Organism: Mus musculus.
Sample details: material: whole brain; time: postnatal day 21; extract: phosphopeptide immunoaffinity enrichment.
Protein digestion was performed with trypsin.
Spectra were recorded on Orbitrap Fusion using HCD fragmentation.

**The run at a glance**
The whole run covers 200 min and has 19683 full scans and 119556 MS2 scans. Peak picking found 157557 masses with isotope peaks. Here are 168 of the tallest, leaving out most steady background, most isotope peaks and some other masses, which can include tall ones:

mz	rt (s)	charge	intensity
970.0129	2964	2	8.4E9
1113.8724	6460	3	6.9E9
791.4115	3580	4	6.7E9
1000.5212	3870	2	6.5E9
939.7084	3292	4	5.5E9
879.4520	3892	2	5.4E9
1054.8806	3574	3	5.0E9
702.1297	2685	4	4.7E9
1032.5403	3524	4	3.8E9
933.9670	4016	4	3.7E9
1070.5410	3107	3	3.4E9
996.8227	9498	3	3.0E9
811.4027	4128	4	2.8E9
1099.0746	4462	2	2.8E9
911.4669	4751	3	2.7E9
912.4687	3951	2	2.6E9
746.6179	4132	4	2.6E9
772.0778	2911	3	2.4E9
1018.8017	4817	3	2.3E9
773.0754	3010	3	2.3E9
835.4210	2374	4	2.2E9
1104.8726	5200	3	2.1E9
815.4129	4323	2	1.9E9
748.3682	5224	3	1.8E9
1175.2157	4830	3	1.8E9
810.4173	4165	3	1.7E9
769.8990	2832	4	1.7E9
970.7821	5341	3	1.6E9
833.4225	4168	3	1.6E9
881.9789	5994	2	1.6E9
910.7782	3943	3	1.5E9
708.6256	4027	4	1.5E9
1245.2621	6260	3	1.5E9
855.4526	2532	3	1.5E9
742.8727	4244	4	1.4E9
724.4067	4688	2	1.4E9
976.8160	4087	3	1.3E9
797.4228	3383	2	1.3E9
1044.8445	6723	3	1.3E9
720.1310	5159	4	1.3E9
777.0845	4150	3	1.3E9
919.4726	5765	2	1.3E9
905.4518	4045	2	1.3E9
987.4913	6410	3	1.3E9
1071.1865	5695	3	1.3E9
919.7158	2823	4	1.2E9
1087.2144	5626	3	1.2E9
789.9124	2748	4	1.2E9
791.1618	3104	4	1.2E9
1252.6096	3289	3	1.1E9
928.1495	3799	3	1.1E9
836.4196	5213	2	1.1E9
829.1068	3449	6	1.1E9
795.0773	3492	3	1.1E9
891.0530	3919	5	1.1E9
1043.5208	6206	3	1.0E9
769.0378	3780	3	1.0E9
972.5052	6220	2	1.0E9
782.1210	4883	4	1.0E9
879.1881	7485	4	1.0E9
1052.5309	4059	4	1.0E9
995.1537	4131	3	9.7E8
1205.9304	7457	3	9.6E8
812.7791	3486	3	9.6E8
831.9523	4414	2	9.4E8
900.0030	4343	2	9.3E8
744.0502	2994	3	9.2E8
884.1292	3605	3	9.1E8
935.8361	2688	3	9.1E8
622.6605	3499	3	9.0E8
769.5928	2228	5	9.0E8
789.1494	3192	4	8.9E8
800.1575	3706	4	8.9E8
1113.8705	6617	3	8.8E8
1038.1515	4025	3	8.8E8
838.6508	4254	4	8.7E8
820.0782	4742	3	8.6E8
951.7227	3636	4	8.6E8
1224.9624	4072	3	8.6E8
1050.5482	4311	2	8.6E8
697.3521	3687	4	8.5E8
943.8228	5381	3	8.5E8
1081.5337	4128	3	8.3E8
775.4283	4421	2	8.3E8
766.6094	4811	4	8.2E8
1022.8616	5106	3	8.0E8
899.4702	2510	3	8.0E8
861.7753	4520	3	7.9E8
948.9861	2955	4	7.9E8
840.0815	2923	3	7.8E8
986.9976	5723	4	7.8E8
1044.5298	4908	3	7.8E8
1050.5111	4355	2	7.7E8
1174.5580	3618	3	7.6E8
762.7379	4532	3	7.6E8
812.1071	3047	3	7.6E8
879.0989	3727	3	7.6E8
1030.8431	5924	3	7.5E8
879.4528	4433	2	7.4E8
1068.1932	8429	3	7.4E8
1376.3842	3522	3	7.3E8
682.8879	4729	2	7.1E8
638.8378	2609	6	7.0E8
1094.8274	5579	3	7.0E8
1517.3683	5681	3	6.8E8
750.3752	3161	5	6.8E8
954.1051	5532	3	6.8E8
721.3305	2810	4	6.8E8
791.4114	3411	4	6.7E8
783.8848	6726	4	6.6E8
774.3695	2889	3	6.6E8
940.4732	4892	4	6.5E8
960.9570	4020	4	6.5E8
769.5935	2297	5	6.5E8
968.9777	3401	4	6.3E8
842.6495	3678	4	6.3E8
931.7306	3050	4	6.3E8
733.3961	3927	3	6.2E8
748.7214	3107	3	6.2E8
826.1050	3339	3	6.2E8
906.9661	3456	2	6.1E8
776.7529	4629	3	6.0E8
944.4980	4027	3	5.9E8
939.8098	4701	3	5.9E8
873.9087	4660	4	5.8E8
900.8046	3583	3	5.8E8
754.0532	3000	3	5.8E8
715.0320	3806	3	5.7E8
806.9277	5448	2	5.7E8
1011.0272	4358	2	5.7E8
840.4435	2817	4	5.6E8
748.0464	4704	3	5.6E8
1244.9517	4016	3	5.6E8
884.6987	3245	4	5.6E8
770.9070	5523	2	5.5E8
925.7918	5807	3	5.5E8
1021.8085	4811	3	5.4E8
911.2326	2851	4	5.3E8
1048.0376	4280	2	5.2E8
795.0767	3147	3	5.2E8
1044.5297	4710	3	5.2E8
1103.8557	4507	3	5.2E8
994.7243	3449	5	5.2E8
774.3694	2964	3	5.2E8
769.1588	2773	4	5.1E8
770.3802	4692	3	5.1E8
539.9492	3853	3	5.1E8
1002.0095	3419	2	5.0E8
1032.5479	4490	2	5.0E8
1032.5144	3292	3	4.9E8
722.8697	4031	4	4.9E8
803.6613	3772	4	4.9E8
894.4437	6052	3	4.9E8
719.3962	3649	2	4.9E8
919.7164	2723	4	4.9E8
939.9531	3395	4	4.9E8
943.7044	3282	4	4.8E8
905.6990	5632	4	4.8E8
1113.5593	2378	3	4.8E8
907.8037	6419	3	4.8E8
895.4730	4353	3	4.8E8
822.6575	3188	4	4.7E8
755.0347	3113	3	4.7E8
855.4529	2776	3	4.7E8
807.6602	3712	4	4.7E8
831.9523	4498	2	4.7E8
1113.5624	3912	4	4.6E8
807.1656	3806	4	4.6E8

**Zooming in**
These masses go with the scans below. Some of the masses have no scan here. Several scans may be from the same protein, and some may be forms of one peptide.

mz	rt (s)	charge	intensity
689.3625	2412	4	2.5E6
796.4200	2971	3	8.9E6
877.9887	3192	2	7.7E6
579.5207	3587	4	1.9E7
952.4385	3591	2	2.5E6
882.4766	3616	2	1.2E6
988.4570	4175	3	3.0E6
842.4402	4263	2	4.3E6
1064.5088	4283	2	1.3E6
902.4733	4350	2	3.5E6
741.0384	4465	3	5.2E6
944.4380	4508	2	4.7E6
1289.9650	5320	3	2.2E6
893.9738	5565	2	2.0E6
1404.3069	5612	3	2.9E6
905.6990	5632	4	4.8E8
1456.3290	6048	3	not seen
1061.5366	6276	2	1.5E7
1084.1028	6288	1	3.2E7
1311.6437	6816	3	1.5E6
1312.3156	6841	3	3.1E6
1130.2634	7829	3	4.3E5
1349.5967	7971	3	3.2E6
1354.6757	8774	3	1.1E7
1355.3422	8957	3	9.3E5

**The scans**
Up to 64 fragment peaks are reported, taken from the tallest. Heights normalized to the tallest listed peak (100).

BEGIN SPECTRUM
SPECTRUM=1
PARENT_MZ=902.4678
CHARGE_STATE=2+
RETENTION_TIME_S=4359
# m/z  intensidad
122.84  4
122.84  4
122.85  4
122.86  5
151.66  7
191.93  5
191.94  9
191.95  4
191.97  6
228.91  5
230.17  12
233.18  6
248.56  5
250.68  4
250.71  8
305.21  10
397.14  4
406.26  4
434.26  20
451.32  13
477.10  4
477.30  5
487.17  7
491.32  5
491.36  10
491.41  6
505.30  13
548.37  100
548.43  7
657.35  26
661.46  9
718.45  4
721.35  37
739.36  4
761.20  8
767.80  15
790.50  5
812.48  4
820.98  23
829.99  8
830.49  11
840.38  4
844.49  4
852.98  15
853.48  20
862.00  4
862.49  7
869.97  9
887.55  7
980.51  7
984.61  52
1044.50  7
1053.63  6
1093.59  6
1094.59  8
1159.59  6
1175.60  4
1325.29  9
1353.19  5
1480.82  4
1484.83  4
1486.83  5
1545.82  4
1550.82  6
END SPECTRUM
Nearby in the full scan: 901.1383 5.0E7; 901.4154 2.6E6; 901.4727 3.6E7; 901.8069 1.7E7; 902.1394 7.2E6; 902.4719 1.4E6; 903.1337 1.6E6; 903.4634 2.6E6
Sequences that fit:
#1 [TMTpro]-EAM[Oxidation]S[Phospho]PPEIPK[TMTpro] as its M+1 isotope (99%)
From: Calmodulin-binding transcription activator 1 (Camta1, A2A891)
Marked peaks: y1 at 451.32; y2 at 548.37; y3 at 661.46; y4 at 790.50; y5 at 887.55; y6 at 984.61; b1 at 434.26; b2 at 505.30; y7-H3PO4 at 1053.63; b4-H3PO4 at 721.35; b7-H3PO4 at 1044.50; a1 at 406.26; a2 at 477.30; precursor-H3PO4^2 at 852.98; precursor-CH4SO^2 at 869.97; tag ion at 305.21; precursor-H3PO4^2 iso1 at 853.48

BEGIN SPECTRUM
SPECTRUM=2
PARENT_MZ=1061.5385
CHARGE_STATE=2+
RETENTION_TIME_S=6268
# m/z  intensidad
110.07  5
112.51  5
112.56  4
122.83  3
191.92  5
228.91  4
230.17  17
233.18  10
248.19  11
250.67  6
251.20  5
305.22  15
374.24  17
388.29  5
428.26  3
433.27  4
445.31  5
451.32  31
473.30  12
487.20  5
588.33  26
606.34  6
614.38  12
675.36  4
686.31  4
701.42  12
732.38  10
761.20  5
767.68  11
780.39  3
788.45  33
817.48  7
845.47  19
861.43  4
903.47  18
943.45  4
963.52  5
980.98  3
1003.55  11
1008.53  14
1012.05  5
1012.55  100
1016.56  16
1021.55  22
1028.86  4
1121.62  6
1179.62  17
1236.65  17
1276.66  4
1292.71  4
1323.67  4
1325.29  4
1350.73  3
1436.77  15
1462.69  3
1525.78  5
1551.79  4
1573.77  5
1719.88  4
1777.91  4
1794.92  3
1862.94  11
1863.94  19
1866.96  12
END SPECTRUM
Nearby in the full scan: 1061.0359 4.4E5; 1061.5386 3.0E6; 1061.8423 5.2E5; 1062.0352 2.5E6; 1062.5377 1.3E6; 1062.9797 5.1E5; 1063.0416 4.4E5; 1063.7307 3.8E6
Sequences that fit:
#1 [TMTpro]-S[Phospho]VDSGIYLDSSYK[TMTpro] (99%)
From: Caspase-3 (Casp3, P70677)
Marked peaks: y1 at 451.32; y2 at 614.38; y3 at 701.42; y4 at 788.45; y5 at 903.47; y6 at 1016.56; y7 at 1179.62; y8 at 1292.71; y9^2 at 675.36; y10 at 1436.77; y11 at 1551.79; b3 at 686.31; b6 at 943.45; b2-H3PO4 at 473.30; b3-H3PO4 at 588.33; b5-H3PO4 at 732.38; b6-H3PO4 at 845.47; b7-H3PO4 at 1008.53; b8-H3PO4 at 1121.62; b9-H3PO4 at 1236.65; b10-H3PO4 at 1323.67; b12-H3PO4 at 1573.77; precursor-H3PO4^2 at 1012.55; tag ion at 305.22

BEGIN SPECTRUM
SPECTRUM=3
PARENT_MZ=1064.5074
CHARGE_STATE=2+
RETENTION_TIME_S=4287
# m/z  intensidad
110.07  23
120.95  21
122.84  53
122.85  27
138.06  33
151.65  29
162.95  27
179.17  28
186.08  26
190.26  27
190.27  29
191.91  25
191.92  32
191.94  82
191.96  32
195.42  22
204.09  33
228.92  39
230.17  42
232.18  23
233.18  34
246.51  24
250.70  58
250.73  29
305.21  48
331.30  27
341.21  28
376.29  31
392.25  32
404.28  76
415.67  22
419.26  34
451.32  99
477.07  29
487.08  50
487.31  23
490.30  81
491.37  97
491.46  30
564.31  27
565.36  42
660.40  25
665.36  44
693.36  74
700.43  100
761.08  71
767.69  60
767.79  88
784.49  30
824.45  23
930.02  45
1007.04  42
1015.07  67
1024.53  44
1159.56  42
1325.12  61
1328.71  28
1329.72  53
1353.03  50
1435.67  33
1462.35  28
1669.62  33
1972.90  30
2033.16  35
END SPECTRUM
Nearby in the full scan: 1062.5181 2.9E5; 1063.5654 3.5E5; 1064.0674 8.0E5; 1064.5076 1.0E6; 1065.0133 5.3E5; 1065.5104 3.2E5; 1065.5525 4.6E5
Sequences that fit:
#1 [TMTpro]-VC[Carbamidomethyl]EPC[Carbamidomethyl]Y[Phospho]EQLNK[TMTpro] (99%)
From: Hepatocyte growth factor-regulated tyrosine kinase substrate (Hgs, Q99LI8)
Marked peaks: y1 at 451.32; y2 at 565.36; y8 at 1435.67; b1 at 404.28; b2 at 564.31; b3 at 693.36; a1 at 376.29; a3 at 665.36; tag ion at 305.21

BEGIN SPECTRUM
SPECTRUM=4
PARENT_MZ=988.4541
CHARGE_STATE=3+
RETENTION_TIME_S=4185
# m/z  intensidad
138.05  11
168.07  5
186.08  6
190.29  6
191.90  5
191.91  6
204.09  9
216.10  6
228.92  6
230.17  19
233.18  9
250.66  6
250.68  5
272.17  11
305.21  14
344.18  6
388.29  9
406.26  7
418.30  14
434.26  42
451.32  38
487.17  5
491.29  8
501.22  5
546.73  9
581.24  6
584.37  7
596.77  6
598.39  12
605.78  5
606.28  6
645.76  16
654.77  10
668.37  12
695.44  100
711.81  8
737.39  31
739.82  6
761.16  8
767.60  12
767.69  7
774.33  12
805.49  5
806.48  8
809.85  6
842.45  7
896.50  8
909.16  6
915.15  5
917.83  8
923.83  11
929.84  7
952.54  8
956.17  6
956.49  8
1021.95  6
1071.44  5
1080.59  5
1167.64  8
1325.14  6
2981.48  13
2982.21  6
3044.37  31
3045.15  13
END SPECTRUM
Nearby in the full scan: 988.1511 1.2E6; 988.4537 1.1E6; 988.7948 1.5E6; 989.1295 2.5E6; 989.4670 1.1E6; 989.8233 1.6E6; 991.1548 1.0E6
Sequences that fit:
#1 [TMTpro]-EPHS[Phospho]PC[Carbamidomethyl]SELGSAC[Carbamidomethyl]SQEQPFK[TMTpro] (98%)
From: ETS translocation variant 1 (Etv1, P41164)
Marked peaks: y1 at 451.32; y2 at 598.39; y3 at 695.44; y5 at 952.54; y6 at 1080.59; y7 at 1167.64; b1 at 434.26; b3 at 668.37; b6^2 at 546.73; b8^2 at 654.77; b10^2 at 739.82; y4-H2O at 805.49; y4-NH3 at 806.48; b4-H3PO4 at 737.39; b7-H2O^2 at 581.24; b8-H3PO4^2 at 605.78; b8-H2O^2 at 645.76; b11-H2O^2 at 774.33; b12-H2O^2 at 809.85; b16-H3PO4^2 at 1021.95; a1 at 406.26; internal SQ at 216.10; tag ion at 305.21; b8-H3PO4^2 iso1 at 606.28

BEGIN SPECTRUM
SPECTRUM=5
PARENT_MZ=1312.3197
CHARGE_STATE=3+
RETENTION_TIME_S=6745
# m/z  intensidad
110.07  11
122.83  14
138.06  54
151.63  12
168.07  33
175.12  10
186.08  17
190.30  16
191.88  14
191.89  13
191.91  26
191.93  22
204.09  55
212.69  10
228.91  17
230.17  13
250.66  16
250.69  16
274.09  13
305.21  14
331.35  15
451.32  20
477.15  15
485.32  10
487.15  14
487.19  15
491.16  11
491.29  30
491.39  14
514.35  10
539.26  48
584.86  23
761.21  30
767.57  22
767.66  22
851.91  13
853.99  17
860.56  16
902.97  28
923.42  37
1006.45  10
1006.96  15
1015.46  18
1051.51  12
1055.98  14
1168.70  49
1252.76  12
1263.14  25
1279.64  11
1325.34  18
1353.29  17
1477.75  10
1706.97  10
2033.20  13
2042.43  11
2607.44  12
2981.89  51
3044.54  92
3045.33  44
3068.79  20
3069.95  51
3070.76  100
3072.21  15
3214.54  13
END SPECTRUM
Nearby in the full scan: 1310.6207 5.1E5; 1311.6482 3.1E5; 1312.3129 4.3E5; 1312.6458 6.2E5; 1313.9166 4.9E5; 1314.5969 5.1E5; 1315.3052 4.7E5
Sequences that fit:
#1 [TMTpro]-GEGPSSVLSEGC[Carbamidomethyl]HEDPSVPPNFT[Phospho]PPNPQALK[TMTpro] as its M+2 isotope (60%)
From: Isoform B of 1-phosphatidylinositol 4,5-bisphosphate phosphodiesterase beta-1 (Plcb1, Q9Z1B3-2), if the peptide is right
Marked peaks: y1 at 451.32; y5 at 860.56; y8 at 1168.70; y8^2 at 584.86; y13^2 at 902.97; b2 at 491.29; b15^2 at 923.42; b17^2 at 1015.46; y13-H3PO4 at 1706.97; y13-H3PO4^2 at 853.99; b17-H2O^2 at 1006.45; b18-H2O^2 at 1055.98; Imm-H at 110.07; tag ion at 305.21

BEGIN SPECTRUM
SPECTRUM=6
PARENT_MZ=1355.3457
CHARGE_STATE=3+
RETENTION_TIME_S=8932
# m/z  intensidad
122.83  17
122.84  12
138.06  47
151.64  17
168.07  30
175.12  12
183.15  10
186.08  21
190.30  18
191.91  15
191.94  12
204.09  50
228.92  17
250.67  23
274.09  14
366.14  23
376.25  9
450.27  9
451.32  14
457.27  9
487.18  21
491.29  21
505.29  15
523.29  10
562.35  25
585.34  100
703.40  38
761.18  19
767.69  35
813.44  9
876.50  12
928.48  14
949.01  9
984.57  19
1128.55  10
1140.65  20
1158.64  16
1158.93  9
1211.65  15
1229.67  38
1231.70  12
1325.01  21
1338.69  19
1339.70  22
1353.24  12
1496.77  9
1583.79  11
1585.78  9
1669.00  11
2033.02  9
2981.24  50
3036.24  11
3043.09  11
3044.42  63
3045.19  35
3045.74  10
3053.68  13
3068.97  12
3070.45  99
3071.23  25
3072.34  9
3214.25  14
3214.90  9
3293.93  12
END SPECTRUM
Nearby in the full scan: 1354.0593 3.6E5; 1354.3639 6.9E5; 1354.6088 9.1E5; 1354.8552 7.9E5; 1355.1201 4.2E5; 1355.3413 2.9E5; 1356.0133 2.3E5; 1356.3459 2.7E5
Sequences that fit:
#1 [TMTpro]-AEPTPLASSAPPAGS[Phospho]LYSSPVNSSAPLAEDIDPELAR as its M+2 isotope (40%)
#2 [TMTpro]-AEPTPLASSAPPAGSLYSS[Phospho]PVNSSAPLAEDIDPELAR as its M+2 isotope (25%)
#3 [TMTpro]-AEPTPLASSAPPAGSLY[Phospho]SSPVNSSAPLAEDIDPELAR as its M+2 isotope (10%)
#4 [TMTpro]-AEPTPLASSAPPAGSLYS[Phospho]SPVNSSAPLAEDIDPELAR as its M+2 isotope (5%)
From: Hepatocyte growth factor-regulated tyrosine kinase substrate (Hgs, Q99LI8)
Marked peaks (first sequence): y1 at 175.12; y5 at 585.34; y7 at 813.44; y8 at 928.48; y10 at 1128.55; y12 at 1338.69; y14 at 1496.77; y15 at 1583.79; b1 at 376.25; b2 at 505.29; b4 at 703.40; b7 at 984.57; b9 at 1158.64; b10 at 1229.67; b10-H2O at 1211.65; y12 iso1 at 1339.70

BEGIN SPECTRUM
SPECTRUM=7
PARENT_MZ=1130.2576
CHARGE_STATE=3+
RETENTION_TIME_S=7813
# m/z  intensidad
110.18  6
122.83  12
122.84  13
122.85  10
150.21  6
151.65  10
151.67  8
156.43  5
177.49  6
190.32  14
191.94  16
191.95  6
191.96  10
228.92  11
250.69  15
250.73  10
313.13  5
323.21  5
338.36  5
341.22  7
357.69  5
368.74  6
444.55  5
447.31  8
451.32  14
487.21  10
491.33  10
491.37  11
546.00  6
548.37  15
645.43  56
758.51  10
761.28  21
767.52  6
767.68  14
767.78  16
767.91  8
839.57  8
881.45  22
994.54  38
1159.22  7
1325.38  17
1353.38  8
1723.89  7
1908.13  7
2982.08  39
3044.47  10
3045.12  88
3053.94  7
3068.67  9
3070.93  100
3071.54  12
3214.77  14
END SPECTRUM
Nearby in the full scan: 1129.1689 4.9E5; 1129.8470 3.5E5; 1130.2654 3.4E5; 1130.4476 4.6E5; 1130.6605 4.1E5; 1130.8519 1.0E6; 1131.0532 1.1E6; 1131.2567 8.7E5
Sequences that fit:
#1 [TMTpro]-ASSTTELPPEYLTS[Phospho]PLSQQSQLPPK[TMTpro] as its M+1 isotope (30%)
#2 [TMTpro]-ASSTTELPPEYLTSPLSQQS[Phospho]QLPPK[TMTpro] as its M+1 isotope (25%)
#3 [TMTpro]-ASSTTELPPEY[Phospho]LTSPLSQQSQLPPK[TMTpro] as its M+1 isotope (15%)
#4 [TMTpro]-ASSTTELPPEYLTSPLS[Phospho]QQSQLPPK[TMTpro] as its M+1 isotope (10%)
From: Hepatocyte growth factor-regulated tyrosine kinase substrate (Hgs, Q99LI8)
Marked peaks (first sequence): y1 at 451.32; y2 at 548.37; y3 at 645.43; y3^2 at 323.21; y4 at 758.51; b6 at 881.45; b7 at 994.54

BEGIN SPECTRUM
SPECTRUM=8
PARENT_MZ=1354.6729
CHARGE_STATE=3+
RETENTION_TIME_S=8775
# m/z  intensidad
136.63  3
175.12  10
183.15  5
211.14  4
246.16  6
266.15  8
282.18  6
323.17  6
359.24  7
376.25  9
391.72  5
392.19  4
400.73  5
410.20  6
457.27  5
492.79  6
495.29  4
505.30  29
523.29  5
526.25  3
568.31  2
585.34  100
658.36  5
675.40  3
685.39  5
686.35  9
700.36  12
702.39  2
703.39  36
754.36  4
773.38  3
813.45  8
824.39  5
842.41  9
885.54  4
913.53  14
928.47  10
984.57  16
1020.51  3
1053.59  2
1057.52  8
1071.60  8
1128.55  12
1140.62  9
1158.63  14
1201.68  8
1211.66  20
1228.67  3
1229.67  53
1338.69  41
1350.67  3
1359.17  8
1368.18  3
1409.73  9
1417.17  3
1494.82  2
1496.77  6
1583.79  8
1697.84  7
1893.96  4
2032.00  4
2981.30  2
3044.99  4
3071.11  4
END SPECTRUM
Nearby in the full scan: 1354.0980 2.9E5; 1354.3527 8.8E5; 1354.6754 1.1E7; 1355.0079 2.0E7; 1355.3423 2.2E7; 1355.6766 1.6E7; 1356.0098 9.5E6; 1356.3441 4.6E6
Sequences that fit:
#1 [TMTpro]-AEPTPLASSAPPAGSLYSS[Phospho]PVNSSAPLAEDIDPELAR (65%)
#2 [TMTpro]-AEPTPLASSAPPAGS[Phospho]LYSSPVNSSAPLAEDIDPELAR (15%)
#3 [TMTpro]-AEPTPLASSAPPAGSLYS[Phospho]SPVNSSAPLAEDIDPELAR (15%)
#4 [TMTpro]-AEPTPLASSAPPAGSLY[Phospho]SSPVNSSAPLAEDIDPELAR (5%)
From: Hepatocyte growth factor-regulated tyrosine kinase substrate (Hgs, Q99LI8)
Marked peaks (first sequence): y1 at 175.12; y2 at 246.16; y3 at 359.24; y5 at 585.34; y6 at 700.36; y7 at 813.45; y8 at 928.47; y9 at 1057.52; y10 at 1128.55; y12 at 1338.69; y13 at 1409.73; y14 at 1496.77; y15 at 1583.79; y16 at 1697.84; y18 at 1893.96; y27^2 at 1417.17; b1 at 376.25; b2 at 505.30; b4 at 703.39; b6 at 913.53; b7 at 984.57; b8 at 1071.60; b9 at 1158.63; b10 at 1229.67; b13 at 1494.82; y5-NH3 at 568.31; y27-H3PO4^2 at 1368.18; b4-H2O at 685.39; b8-H2O at 1053.59; b9-H2O at 1140.62; b10-H2O at 1211.66; a4 at 675.40; a6 at 885.54; a10 at 1201.68; internal PL-CO at 183.15; internal PL at 211.14; internal APP at 266.15; internal PLA at 282.18; internal PPAG at 323.17; internal PPAGS at 410.20; internal PPAGSL at 523.29; internal PLAED at 526.25

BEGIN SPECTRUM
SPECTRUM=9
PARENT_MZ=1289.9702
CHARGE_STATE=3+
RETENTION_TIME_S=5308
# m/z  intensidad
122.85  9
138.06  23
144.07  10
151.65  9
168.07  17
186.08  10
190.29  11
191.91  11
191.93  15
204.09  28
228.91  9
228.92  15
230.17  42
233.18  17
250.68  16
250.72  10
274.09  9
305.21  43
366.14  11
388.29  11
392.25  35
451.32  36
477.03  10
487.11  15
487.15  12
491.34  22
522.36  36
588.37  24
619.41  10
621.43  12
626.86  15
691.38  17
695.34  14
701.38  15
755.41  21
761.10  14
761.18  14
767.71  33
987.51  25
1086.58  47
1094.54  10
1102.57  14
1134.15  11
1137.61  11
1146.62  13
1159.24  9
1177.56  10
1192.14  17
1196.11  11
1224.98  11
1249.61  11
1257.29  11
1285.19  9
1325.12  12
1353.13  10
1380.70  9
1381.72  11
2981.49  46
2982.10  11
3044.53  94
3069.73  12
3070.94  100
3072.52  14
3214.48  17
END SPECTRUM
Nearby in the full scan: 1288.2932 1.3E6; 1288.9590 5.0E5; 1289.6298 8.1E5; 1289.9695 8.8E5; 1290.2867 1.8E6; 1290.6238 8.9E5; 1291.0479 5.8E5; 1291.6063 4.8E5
Sequences that fit: unassigned

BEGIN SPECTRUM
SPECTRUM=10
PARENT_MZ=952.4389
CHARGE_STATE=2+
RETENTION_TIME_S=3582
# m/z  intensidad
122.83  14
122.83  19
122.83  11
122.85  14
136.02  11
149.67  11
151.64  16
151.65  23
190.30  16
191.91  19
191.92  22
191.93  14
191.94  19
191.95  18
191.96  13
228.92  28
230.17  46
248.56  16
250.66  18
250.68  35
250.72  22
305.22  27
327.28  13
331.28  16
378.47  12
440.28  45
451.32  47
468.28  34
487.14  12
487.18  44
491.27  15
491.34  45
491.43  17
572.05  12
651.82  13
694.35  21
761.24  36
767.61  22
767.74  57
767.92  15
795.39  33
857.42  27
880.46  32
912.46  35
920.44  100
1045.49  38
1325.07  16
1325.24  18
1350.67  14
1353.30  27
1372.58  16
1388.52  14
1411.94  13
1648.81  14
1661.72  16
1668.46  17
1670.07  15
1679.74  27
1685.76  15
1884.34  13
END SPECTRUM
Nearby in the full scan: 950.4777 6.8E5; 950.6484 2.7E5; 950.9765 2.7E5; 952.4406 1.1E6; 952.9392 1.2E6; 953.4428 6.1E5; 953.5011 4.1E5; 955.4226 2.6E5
Sequences that fit:
#1 [TMTpro]-YM[Oxidation]EDSTYY[Phospho]K[TMTpro] (98%)
From: Focal adhesion kinase 1 (Ptk2, P34152)
Marked peaks: y1 at 451.32; y2 at 694.35; y3 at 857.42; y5 at 1045.49; b1 at 468.28; b4-CH4SO at 795.39; a1 at 440.28; precursor-CH4SO^2 at 920.44; tag ion at 305.22

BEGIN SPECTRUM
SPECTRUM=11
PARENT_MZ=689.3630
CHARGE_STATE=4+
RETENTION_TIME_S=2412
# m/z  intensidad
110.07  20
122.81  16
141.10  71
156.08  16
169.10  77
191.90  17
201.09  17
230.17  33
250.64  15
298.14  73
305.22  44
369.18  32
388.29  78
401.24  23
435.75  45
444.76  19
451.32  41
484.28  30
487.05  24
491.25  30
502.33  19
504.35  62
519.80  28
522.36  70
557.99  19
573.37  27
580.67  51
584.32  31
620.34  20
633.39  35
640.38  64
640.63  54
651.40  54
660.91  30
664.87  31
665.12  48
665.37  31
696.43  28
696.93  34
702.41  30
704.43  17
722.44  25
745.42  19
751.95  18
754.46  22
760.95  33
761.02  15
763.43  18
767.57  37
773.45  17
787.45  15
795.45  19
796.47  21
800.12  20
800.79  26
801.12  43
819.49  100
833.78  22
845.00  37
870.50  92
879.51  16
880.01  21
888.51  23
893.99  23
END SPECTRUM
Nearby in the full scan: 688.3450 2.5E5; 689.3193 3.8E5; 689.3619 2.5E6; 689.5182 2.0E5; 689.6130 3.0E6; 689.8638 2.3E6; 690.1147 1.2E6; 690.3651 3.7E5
Sequences that fit: unidentified

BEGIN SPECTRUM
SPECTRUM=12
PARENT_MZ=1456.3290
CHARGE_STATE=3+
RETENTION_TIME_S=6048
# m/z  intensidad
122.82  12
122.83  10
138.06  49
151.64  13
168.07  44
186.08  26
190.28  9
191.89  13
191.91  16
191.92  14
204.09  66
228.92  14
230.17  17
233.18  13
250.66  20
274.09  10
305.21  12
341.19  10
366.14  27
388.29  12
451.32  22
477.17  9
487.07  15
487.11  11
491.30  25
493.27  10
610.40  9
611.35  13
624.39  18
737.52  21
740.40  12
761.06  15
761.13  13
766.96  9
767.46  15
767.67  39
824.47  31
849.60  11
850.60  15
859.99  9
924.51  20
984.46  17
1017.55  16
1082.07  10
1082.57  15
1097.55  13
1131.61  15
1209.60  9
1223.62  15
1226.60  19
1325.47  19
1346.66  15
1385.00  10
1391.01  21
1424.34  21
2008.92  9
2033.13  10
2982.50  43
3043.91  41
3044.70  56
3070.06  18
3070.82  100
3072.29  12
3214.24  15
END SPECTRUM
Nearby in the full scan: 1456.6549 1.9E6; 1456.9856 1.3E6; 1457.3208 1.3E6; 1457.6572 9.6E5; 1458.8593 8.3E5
Sequences that fit:
#1 [TMTpro]-K[TMTpro]LPYHLGDDAEEGEVS[Phospho]DEDS[Phospho]ADEIEDEC[Carbamidomethyl]K[TMTpro] (90%)
From: 1-phosphatidylinositol 4,5-bisphosphate phosphodiesterase eta-1 (Plch1, Q4KWH5)
Marked peaks: y1 at 451.32; y2 at 611.35; y3 at 740.40; y5 at 984.46; y6 at 1097.55; y7 at 1226.60; b1 at 737.52; b2 at 850.60; b5^2 at 624.39; b8^2 at 766.96; b9^2 at 824.47; b10^2 at 859.99; b11^2 at 924.51; b13^2 at 1017.55; b14^2 at 1082.07; b15^2 at 1131.61; b17-H3PO4^2 at 1223.62; tag ion at 305.21; b8^2 iso1 at 767.46; b14^2 iso1 at 1082.57

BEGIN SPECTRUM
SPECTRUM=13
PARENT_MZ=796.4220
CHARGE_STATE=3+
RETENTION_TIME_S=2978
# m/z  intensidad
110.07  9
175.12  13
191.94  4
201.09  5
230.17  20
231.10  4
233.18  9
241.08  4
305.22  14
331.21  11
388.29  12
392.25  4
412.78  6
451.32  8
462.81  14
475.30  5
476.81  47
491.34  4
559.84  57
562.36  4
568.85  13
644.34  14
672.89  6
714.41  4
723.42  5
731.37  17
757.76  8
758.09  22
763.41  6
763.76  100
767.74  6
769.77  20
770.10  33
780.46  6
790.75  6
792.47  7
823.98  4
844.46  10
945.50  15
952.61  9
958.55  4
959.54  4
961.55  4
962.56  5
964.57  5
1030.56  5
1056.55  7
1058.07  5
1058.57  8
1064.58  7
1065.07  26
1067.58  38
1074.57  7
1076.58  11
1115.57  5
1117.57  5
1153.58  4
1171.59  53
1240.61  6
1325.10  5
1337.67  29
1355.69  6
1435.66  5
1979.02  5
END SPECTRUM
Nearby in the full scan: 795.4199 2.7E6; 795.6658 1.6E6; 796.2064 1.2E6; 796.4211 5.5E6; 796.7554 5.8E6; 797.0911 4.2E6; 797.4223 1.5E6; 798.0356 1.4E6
Sequences that fit:
#1 [TMTpro]-SK[TMTpro]QPS[Phospho]PETISPSEGVR (99%)
From: Calmodulin-binding transcription activator 1 (Camta1, A2A891)
Marked peaks: y1 at 175.12; y3 at 331.21; y6 at 644.34; y7 at 731.37; y8 at 844.46; y9 at 945.50; y11 at 1171.59; y13 at 1435.66; b1 at 392.25; b2^2 at 412.78; b3 at 952.61; b3^2 at 476.81; y11-H2O at 1153.58; y12-H3PO4 at 1240.61; y13-H3PO4 at 1337.67; b5-H3PO4^2 at 559.84; b7-H3PO4^2 at 672.89; b8-H3PO4^2 at 723.42; b15-H3PO4^2 at 1058.07; precursor-H3PO4^3 at 763.76; precursor-NH3^3 at 790.75; internal ET at 231.10; tag ion at 305.22; b15-H3PO4^2 iso1 at 1058.57

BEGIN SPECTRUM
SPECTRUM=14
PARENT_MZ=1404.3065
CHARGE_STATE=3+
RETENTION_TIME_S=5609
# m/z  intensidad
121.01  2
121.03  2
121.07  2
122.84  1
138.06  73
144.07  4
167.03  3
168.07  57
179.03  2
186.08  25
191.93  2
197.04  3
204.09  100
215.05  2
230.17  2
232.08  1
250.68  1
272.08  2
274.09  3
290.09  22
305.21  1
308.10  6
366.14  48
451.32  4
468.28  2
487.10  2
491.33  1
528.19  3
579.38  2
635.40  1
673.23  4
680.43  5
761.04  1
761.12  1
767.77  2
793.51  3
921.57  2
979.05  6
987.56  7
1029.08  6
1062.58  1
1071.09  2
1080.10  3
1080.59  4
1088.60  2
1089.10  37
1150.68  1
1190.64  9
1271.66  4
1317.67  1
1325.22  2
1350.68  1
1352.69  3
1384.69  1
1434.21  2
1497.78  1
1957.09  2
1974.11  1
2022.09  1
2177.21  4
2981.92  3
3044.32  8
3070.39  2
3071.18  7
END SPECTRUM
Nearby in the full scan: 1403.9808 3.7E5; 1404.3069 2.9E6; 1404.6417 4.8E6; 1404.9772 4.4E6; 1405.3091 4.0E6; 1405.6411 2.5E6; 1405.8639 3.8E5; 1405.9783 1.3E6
Sequences that fit:
#1 [TMTpro]-YLN[Glycan:HexNAc4Hex5NeuGc2]ETQQLTQK[TMTpro] (90%)
From: Murinoglobulin-1 (Mug1, P28665)
Marked peaks: y1 at 451.32; y2 at 579.38; y3 at 680.43; y4 at 793.51; y5 at 921.57; y7 at 1150.68; b1 at 468.28; ox HexNAc fragment at 138.06; ox HexNAc fragment at 144.07; ox HexNAc-2H2O at 168.07; ox HexNAc-H2O at 186.08; ox HexNAc at 204.09; ox NeuGc-H2O at 290.09; ox NeuGc at 308.10; ox HexHexNAc at 366.14; ox Hex2HexNAc at 528.19; Y0^2 at 987.56; Y1^2 at 1089.10; Y2^2 at 1190.64; Y3^2 at 1271.66; Y4^2 at 1352.69; Y0 at 1974.11; Y1 at 2177.21; tag ion at 305.21

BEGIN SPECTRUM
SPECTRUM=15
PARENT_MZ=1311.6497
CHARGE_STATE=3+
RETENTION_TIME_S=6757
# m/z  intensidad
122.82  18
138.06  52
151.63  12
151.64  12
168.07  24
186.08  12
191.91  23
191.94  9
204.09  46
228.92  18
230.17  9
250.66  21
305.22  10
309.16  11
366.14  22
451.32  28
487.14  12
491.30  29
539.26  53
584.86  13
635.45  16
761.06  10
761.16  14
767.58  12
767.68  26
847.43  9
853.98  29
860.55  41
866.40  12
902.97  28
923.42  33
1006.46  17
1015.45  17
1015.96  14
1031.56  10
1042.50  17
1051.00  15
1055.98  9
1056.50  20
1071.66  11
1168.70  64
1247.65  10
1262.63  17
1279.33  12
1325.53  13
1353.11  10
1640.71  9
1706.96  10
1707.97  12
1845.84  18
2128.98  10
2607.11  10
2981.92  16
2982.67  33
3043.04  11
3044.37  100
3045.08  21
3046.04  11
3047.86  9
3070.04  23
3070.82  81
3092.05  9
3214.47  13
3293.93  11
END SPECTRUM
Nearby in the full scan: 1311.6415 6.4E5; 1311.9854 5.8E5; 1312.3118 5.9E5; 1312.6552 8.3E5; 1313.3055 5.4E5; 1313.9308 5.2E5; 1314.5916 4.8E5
Sequences that fit:
#1 [TMTpro]-GEGPSSVLSEGC[Carbamidomethyl]HEDPSVPPNFT[Phospho]PPNPQALK[TMTpro] (90%)
From: Isoform B of 1-phosphatidylinositol 4,5-bisphosphate phosphodiesterase beta-1 (Plcb1, Q9Z1B3-2)
Marked peaks: y1 at 451.32; y3 at 635.45; y5 at 860.55; y7 at 1071.66; y8 at 1168.70; y8^2 at 584.86; y13^2 at 902.97; b8 at 1031.56; b10 at 1247.65; b15 at 1845.84; b15^2 at 923.42; b17^2 at 1015.45; b18 at 2128.98; y13-H3PO4 at 1706.96; y13-H3PO4^2 at 853.98; b17-H2O^2 at 1006.46; b18-H2O^2 at 1055.98; b28-H2O^2 at 1640.71; internal PPN at 309.16; tag ion at 305.22; y13-H3PO4 iso1 at 1707.97

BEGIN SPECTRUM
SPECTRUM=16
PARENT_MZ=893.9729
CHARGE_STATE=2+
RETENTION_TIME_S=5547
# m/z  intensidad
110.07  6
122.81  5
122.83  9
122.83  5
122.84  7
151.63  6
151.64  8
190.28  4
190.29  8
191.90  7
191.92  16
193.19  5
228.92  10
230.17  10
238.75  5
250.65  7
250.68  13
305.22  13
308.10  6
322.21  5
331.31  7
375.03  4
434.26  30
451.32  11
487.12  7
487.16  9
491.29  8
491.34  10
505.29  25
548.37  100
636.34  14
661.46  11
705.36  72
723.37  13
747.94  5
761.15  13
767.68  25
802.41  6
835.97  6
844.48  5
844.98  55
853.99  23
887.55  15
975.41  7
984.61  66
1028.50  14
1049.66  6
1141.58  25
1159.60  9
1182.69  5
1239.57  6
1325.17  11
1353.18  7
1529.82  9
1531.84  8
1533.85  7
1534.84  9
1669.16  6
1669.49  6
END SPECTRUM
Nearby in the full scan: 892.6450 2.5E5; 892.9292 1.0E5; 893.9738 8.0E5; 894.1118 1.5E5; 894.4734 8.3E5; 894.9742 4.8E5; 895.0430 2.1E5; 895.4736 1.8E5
Sequences that fit:
#1 [TMTpro]-EAMS[Phospho]PPEIPK[TMTpro] (99%)
From: Calmodulin-binding transcription activator 1 (Camta1, A2A891)
Marked peaks: y1 at 451.32; y2 at 548.37; y3 at 661.46; y5 at 887.55; y6 at 984.61; b1 at 434.26; b2 at 505.29; b3 at 636.34; b8 at 1239.57; b4-H3PO4 at 705.36; b5-H3PO4 at 802.41; b7-H3PO4 at 1028.50; b8-H3PO4 at 1141.58; precursor-H3PO4^2 at 844.98; tag ion at 305.22

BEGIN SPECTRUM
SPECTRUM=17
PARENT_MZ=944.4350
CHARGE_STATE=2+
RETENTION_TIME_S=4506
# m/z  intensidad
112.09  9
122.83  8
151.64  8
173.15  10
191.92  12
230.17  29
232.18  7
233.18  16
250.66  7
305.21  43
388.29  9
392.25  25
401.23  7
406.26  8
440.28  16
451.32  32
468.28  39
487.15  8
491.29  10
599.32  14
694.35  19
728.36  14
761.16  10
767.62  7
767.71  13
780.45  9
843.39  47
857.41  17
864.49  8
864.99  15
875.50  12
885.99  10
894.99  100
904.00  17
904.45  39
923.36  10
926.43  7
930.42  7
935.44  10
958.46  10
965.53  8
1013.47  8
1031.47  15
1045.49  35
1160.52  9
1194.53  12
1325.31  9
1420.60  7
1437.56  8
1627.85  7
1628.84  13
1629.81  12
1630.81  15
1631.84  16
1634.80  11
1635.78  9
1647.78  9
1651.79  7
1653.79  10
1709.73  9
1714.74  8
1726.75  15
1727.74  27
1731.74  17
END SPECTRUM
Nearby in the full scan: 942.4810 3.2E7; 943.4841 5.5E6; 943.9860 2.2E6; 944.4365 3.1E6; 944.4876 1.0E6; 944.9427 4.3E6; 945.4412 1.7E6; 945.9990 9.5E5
Compared with scan 10, the neutral mass is about 16.01 Da lighter. The peaks in common include scan 10's b1, y1, y2, y3 and y5.
Sequences that fit:
#1 [TMTpro]-YMEDSTYY[Phospho]K[TMTpro] (99%)
From: Focal adhesion kinase 1 (Ptk2, P34152)
Marked peaks: y1 at 451.32; y2 at 694.35; y3 at 857.41; y4 at 958.46; y5 at 1045.49; y6 at 1160.52; y8 at 1420.60; b1 at 468.28; b2 at 599.32; b3 at 728.36; b4 at 843.39; b5 at 930.42; b6 at 1031.47; b7 at 1194.53; b8 at 1437.56; a1 at 440.28; precursor-H2O^2 at 935.44; tag ion at 305.21

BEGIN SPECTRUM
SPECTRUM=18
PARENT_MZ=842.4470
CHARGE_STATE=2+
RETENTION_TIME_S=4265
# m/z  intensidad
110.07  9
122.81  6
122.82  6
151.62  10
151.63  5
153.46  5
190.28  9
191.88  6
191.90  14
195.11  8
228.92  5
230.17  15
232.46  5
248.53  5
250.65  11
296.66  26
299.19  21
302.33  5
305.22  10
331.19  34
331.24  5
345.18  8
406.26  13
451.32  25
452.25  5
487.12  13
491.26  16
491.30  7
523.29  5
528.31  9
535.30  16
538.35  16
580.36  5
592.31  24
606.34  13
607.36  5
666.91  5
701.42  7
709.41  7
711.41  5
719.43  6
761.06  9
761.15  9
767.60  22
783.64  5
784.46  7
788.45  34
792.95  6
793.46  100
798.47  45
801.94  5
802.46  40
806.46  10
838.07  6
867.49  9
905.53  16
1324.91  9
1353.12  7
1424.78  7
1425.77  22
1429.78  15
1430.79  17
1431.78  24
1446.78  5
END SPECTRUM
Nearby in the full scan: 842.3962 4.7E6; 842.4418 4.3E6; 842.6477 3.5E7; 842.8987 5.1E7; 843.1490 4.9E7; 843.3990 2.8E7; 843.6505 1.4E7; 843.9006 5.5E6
Sequences that fit:
#1 [TMTpro]-TEALS[Phospho]PYSK[TMTpro] (99%)
From: Histone-lysine N-methyltransferase 2C (Kmt2c, Q8BRH4)
Marked peaks: y1 at 451.32; y2 at 538.35; y3 at 701.42; y4 at 798.47; b1 at 406.26; b2 at 535.30; b3 at 606.34; b4 at 719.43; y5-H3PO4 at 867.49; b5-H3PO4 at 788.45; precursor-H3PO4^2 at 793.46; tag ion at 305.22

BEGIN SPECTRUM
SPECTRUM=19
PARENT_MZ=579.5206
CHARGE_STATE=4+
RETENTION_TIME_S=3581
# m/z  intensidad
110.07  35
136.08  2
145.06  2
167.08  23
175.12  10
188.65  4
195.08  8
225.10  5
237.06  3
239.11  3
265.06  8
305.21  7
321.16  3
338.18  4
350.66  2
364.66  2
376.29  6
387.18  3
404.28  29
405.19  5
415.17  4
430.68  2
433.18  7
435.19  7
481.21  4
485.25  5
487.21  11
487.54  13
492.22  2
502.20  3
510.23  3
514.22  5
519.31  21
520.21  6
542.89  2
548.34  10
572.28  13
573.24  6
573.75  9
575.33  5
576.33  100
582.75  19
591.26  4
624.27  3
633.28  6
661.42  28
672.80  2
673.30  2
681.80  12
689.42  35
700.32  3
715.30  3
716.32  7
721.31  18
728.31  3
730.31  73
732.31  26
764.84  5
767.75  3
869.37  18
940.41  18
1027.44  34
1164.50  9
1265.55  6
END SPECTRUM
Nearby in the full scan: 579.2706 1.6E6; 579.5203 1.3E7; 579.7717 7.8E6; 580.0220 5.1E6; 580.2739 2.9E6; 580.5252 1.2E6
Sequences that fit: no peptide assigned

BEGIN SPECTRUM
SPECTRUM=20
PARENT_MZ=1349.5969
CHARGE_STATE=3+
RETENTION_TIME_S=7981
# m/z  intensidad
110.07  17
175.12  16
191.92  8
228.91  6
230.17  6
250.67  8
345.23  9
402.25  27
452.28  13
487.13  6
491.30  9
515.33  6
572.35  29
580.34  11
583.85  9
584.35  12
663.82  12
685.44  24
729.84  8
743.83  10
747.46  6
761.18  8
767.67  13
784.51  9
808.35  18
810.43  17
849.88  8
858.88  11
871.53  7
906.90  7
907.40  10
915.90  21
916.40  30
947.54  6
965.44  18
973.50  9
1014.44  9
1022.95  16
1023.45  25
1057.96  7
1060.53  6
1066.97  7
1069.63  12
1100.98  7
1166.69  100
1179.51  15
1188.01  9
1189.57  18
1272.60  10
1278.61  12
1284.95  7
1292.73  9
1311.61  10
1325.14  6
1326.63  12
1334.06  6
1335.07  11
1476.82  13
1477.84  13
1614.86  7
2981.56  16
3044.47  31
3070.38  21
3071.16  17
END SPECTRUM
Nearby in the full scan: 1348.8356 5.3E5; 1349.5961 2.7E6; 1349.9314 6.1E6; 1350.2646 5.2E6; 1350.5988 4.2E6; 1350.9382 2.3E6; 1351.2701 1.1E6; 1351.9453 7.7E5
Sequences that fit:
#1 [TMTpro]-FQTEYSEHC[Carbamidomethyl]ETNVDSSSS[Phospho]PSGS[Phospho]PPTSVLGLGGLR (55%)
#2 [TMTpro]-FQTEYSEHC[Carbamidomethyl]ETNVDSS[Phospho]SSPSGS[Phospho]PPTSVLGLGGLR (25%)
#3 [TMTpro]-FQTEYSEHC[Carbamidomethyl]ETNVDS[Phospho]SSSPSGS[Phospho]PPTSVLGLGGLR (10%)
#4 [TMTpro]-FQTEYSEHC[Carbamidomethyl]ETNVDSSS[Phospho]SPSGS[Phospho]PPTSVLGLGGLR (5%)
From: Dual specificity protein phosphatase 7 (Dusp7, Q91Z46)
Marked peaks (first sequence): y1 at 175.12; y3 at 345.23; y4 at 402.25; y5 at 515.33; y6 at 572.35; y7 at 685.44; y8 at 784.51; y9 at 871.53; y11 at 1069.63; y12 at 1166.69; y12^2 at 583.85; b1 at 452.28; b2 at 580.34; b4 at 810.43; b5 at 973.50; b6 at 1060.53; b7 at 1189.57; b8 at 1326.63; b8^2 at 663.82; b9^2 at 743.83; b10^2 at 808.35; b11^2 at 858.88; b12^2 at 915.90; b13^2 at 965.44; b14^2 at 1022.95; y14-H3PO4 at 1292.73; y16-H3PO4 at 1476.82; b11-H2O^2 at 849.88; b12-H2O^2 at 906.90; b12-NH3^2 at 907.40; b14-NH3^2 at 1014.44; b15-NH3^2 at 1057.96; b16-H2O^2 at 1100.98; b18-H3PO4^2 at 1188.01; Imm-H at 110.07; y12^2 iso1 at 584.35; b12^2 iso1 at 916.40; b14^2 iso1 at 1023.45; y16-H3PO4 iso1 at 1477.84

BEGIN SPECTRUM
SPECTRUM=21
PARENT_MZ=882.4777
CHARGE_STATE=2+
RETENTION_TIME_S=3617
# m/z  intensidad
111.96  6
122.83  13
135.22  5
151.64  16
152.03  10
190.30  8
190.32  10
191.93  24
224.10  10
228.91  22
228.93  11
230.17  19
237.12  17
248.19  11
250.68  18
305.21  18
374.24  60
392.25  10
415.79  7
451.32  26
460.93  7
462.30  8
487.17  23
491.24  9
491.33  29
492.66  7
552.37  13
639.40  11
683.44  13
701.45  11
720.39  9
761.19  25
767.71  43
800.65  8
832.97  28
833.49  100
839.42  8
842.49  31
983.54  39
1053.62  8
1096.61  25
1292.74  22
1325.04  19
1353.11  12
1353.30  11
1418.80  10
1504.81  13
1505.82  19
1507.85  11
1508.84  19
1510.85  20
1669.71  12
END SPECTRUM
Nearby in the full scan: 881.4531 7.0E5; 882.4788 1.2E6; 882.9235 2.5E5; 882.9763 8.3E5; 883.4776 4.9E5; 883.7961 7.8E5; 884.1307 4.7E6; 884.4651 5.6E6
Sequences that fit:
#1 [TMTpro]-S[Phospho]PVISEQSTK[TMTpro] (99%)
From: Histone-lysine N-methyltransferase 2C (Kmt2c, Q8BRH4)
Marked peaks: y1 at 451.32; y2 at 552.37; y3 at 639.40; y6 at 983.54; y7 at 1096.61; y9 at 1292.74; b4-H3PO4 at 683.44; precursor-H3PO4^2 at 833.49; tag ion at 305.21

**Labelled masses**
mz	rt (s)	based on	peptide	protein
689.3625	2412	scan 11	no label	-
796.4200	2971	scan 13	[TMTpro]-SK[TMTpro]QPS[Phospho]PETISPSEGVR	Camta1
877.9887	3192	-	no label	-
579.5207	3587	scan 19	no label	-
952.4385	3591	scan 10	[TMTpro]-YM[Oxidation]EDSTYY[Phospho]K[TMTpro]	Ptk2
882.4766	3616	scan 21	[TMTpro]-S[Phospho]PVISEQSTK[TMTpro]	Kmt2c
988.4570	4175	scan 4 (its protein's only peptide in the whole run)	[TMTpro]-EPHS[Phospho]PC[Carbamidomethyl]SELGSAC[Carbamidomethyl]SQEQPFK[TMTpro]	Etv1 (rests on one peptide)
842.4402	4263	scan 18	[TMTpro]-TEALS[Phospho]PYSK[TMTpro]	Kmt2c
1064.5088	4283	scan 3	[TMTpro]-VC[Carbamidomethyl]EPC[Carbamidomethyl]Y[Phospho]EQLNK[TMTpro]	Hgs
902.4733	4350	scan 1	[TMTpro]-EAM[Oxidation]S[Phospho]PPEIPK[TMTpro] as its M+1 isotope	Camta1
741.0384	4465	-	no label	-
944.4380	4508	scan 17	[TMTpro]-YMEDSTYY[Phospho]K[TMTpro]	Ptk2
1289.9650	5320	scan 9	no label	-
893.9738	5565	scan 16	[TMTpro]-EAMS[Phospho]PPEIPK[TMTpro]	Camta1
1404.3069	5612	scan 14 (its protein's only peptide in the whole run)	[TMTpro]-YLN[Glycan:HexNAc4Hex5NeuGc2]ETQQLTQK[TMTpro]	Mug1 (rests on one peptide)
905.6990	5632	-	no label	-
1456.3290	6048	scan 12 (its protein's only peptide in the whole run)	[TMTpro]-K[TMTpro]LPYHLGDDAEEGEVS[Phospho]DEDS[Phospho]ADEIEDEC[Carbamidomethyl]K[TMTpro]	Plch1 (rests on one peptide)
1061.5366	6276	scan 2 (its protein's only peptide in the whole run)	[TMTpro]-S[Phospho]VDSGIYLDSSYK[TMTpro]	Casp3 (rests on one peptide)
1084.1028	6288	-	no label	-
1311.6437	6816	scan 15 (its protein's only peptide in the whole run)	[TMTpro]-GEGPSSVLSEGC[Carbamidomethyl]HEDPSVPPNFT[Phospho]PPNPQALK[TMTpro]	Plcb1 (rests on one peptide)
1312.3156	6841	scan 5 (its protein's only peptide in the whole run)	[TMTpro]-GEGPSSVLSEGC[Carbamidomethyl]HEDPSVPPNFT[Phospho]PPNPQALK[TMTpro] as its M+2 isotope (uncertain)	Plcb1, if the peptide is right (rests on one peptide)
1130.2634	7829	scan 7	[TMTpro]-ASSTTELPPEYLTS[Phospho]PLSQQSQLPPK[TMTpro] as its M+1 isotope (site uncertain)	Hgs
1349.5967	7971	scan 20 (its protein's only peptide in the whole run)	[TMTpro]-FQTEYSEHC[Carbamidomethyl]ETNVDSSSS[Phospho]PSGS[Phospho]PPTSVLGLGGLR (site uncertain)	Dusp7 (rests on one peptide)
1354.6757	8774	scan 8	[TMTpro]-AEPTPLASSAPPAGSLYSS[Phospho]PVNSSAPLAEDIDPELAR (site uncertain)	Hgs
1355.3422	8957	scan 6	[TMTpro]-AEPTPLASSAPPAGS[Phospho]LYSSPVNSSAPLAEDIDPELAR as its M+2 isotope (site uncertain)	Hgs

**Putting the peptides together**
- Scans 1, 13 and 16: 2 peptides of Calmodulin-binding transcription activator 1 (Camta1, A2A891). These scans cover residues 1202-1211 and 1281-1296 of its 1682 residues.
- Scans 3, 6, 7 and 8: 3 peptides of Hepatocyte growth factor-regulated tyrosine kinase substrate (Hgs, Q99LI8). These scans cover residues 211-221, 227-251 and 292-328 of its 775 residues.
- Scans 18 and 21: 2 peptides of Histone-lysine N-methyltransferase 2C (Kmt2c, Q8BRH4). These scans cover residues 1983-1992 and 2818-2826 of its 4903 residues.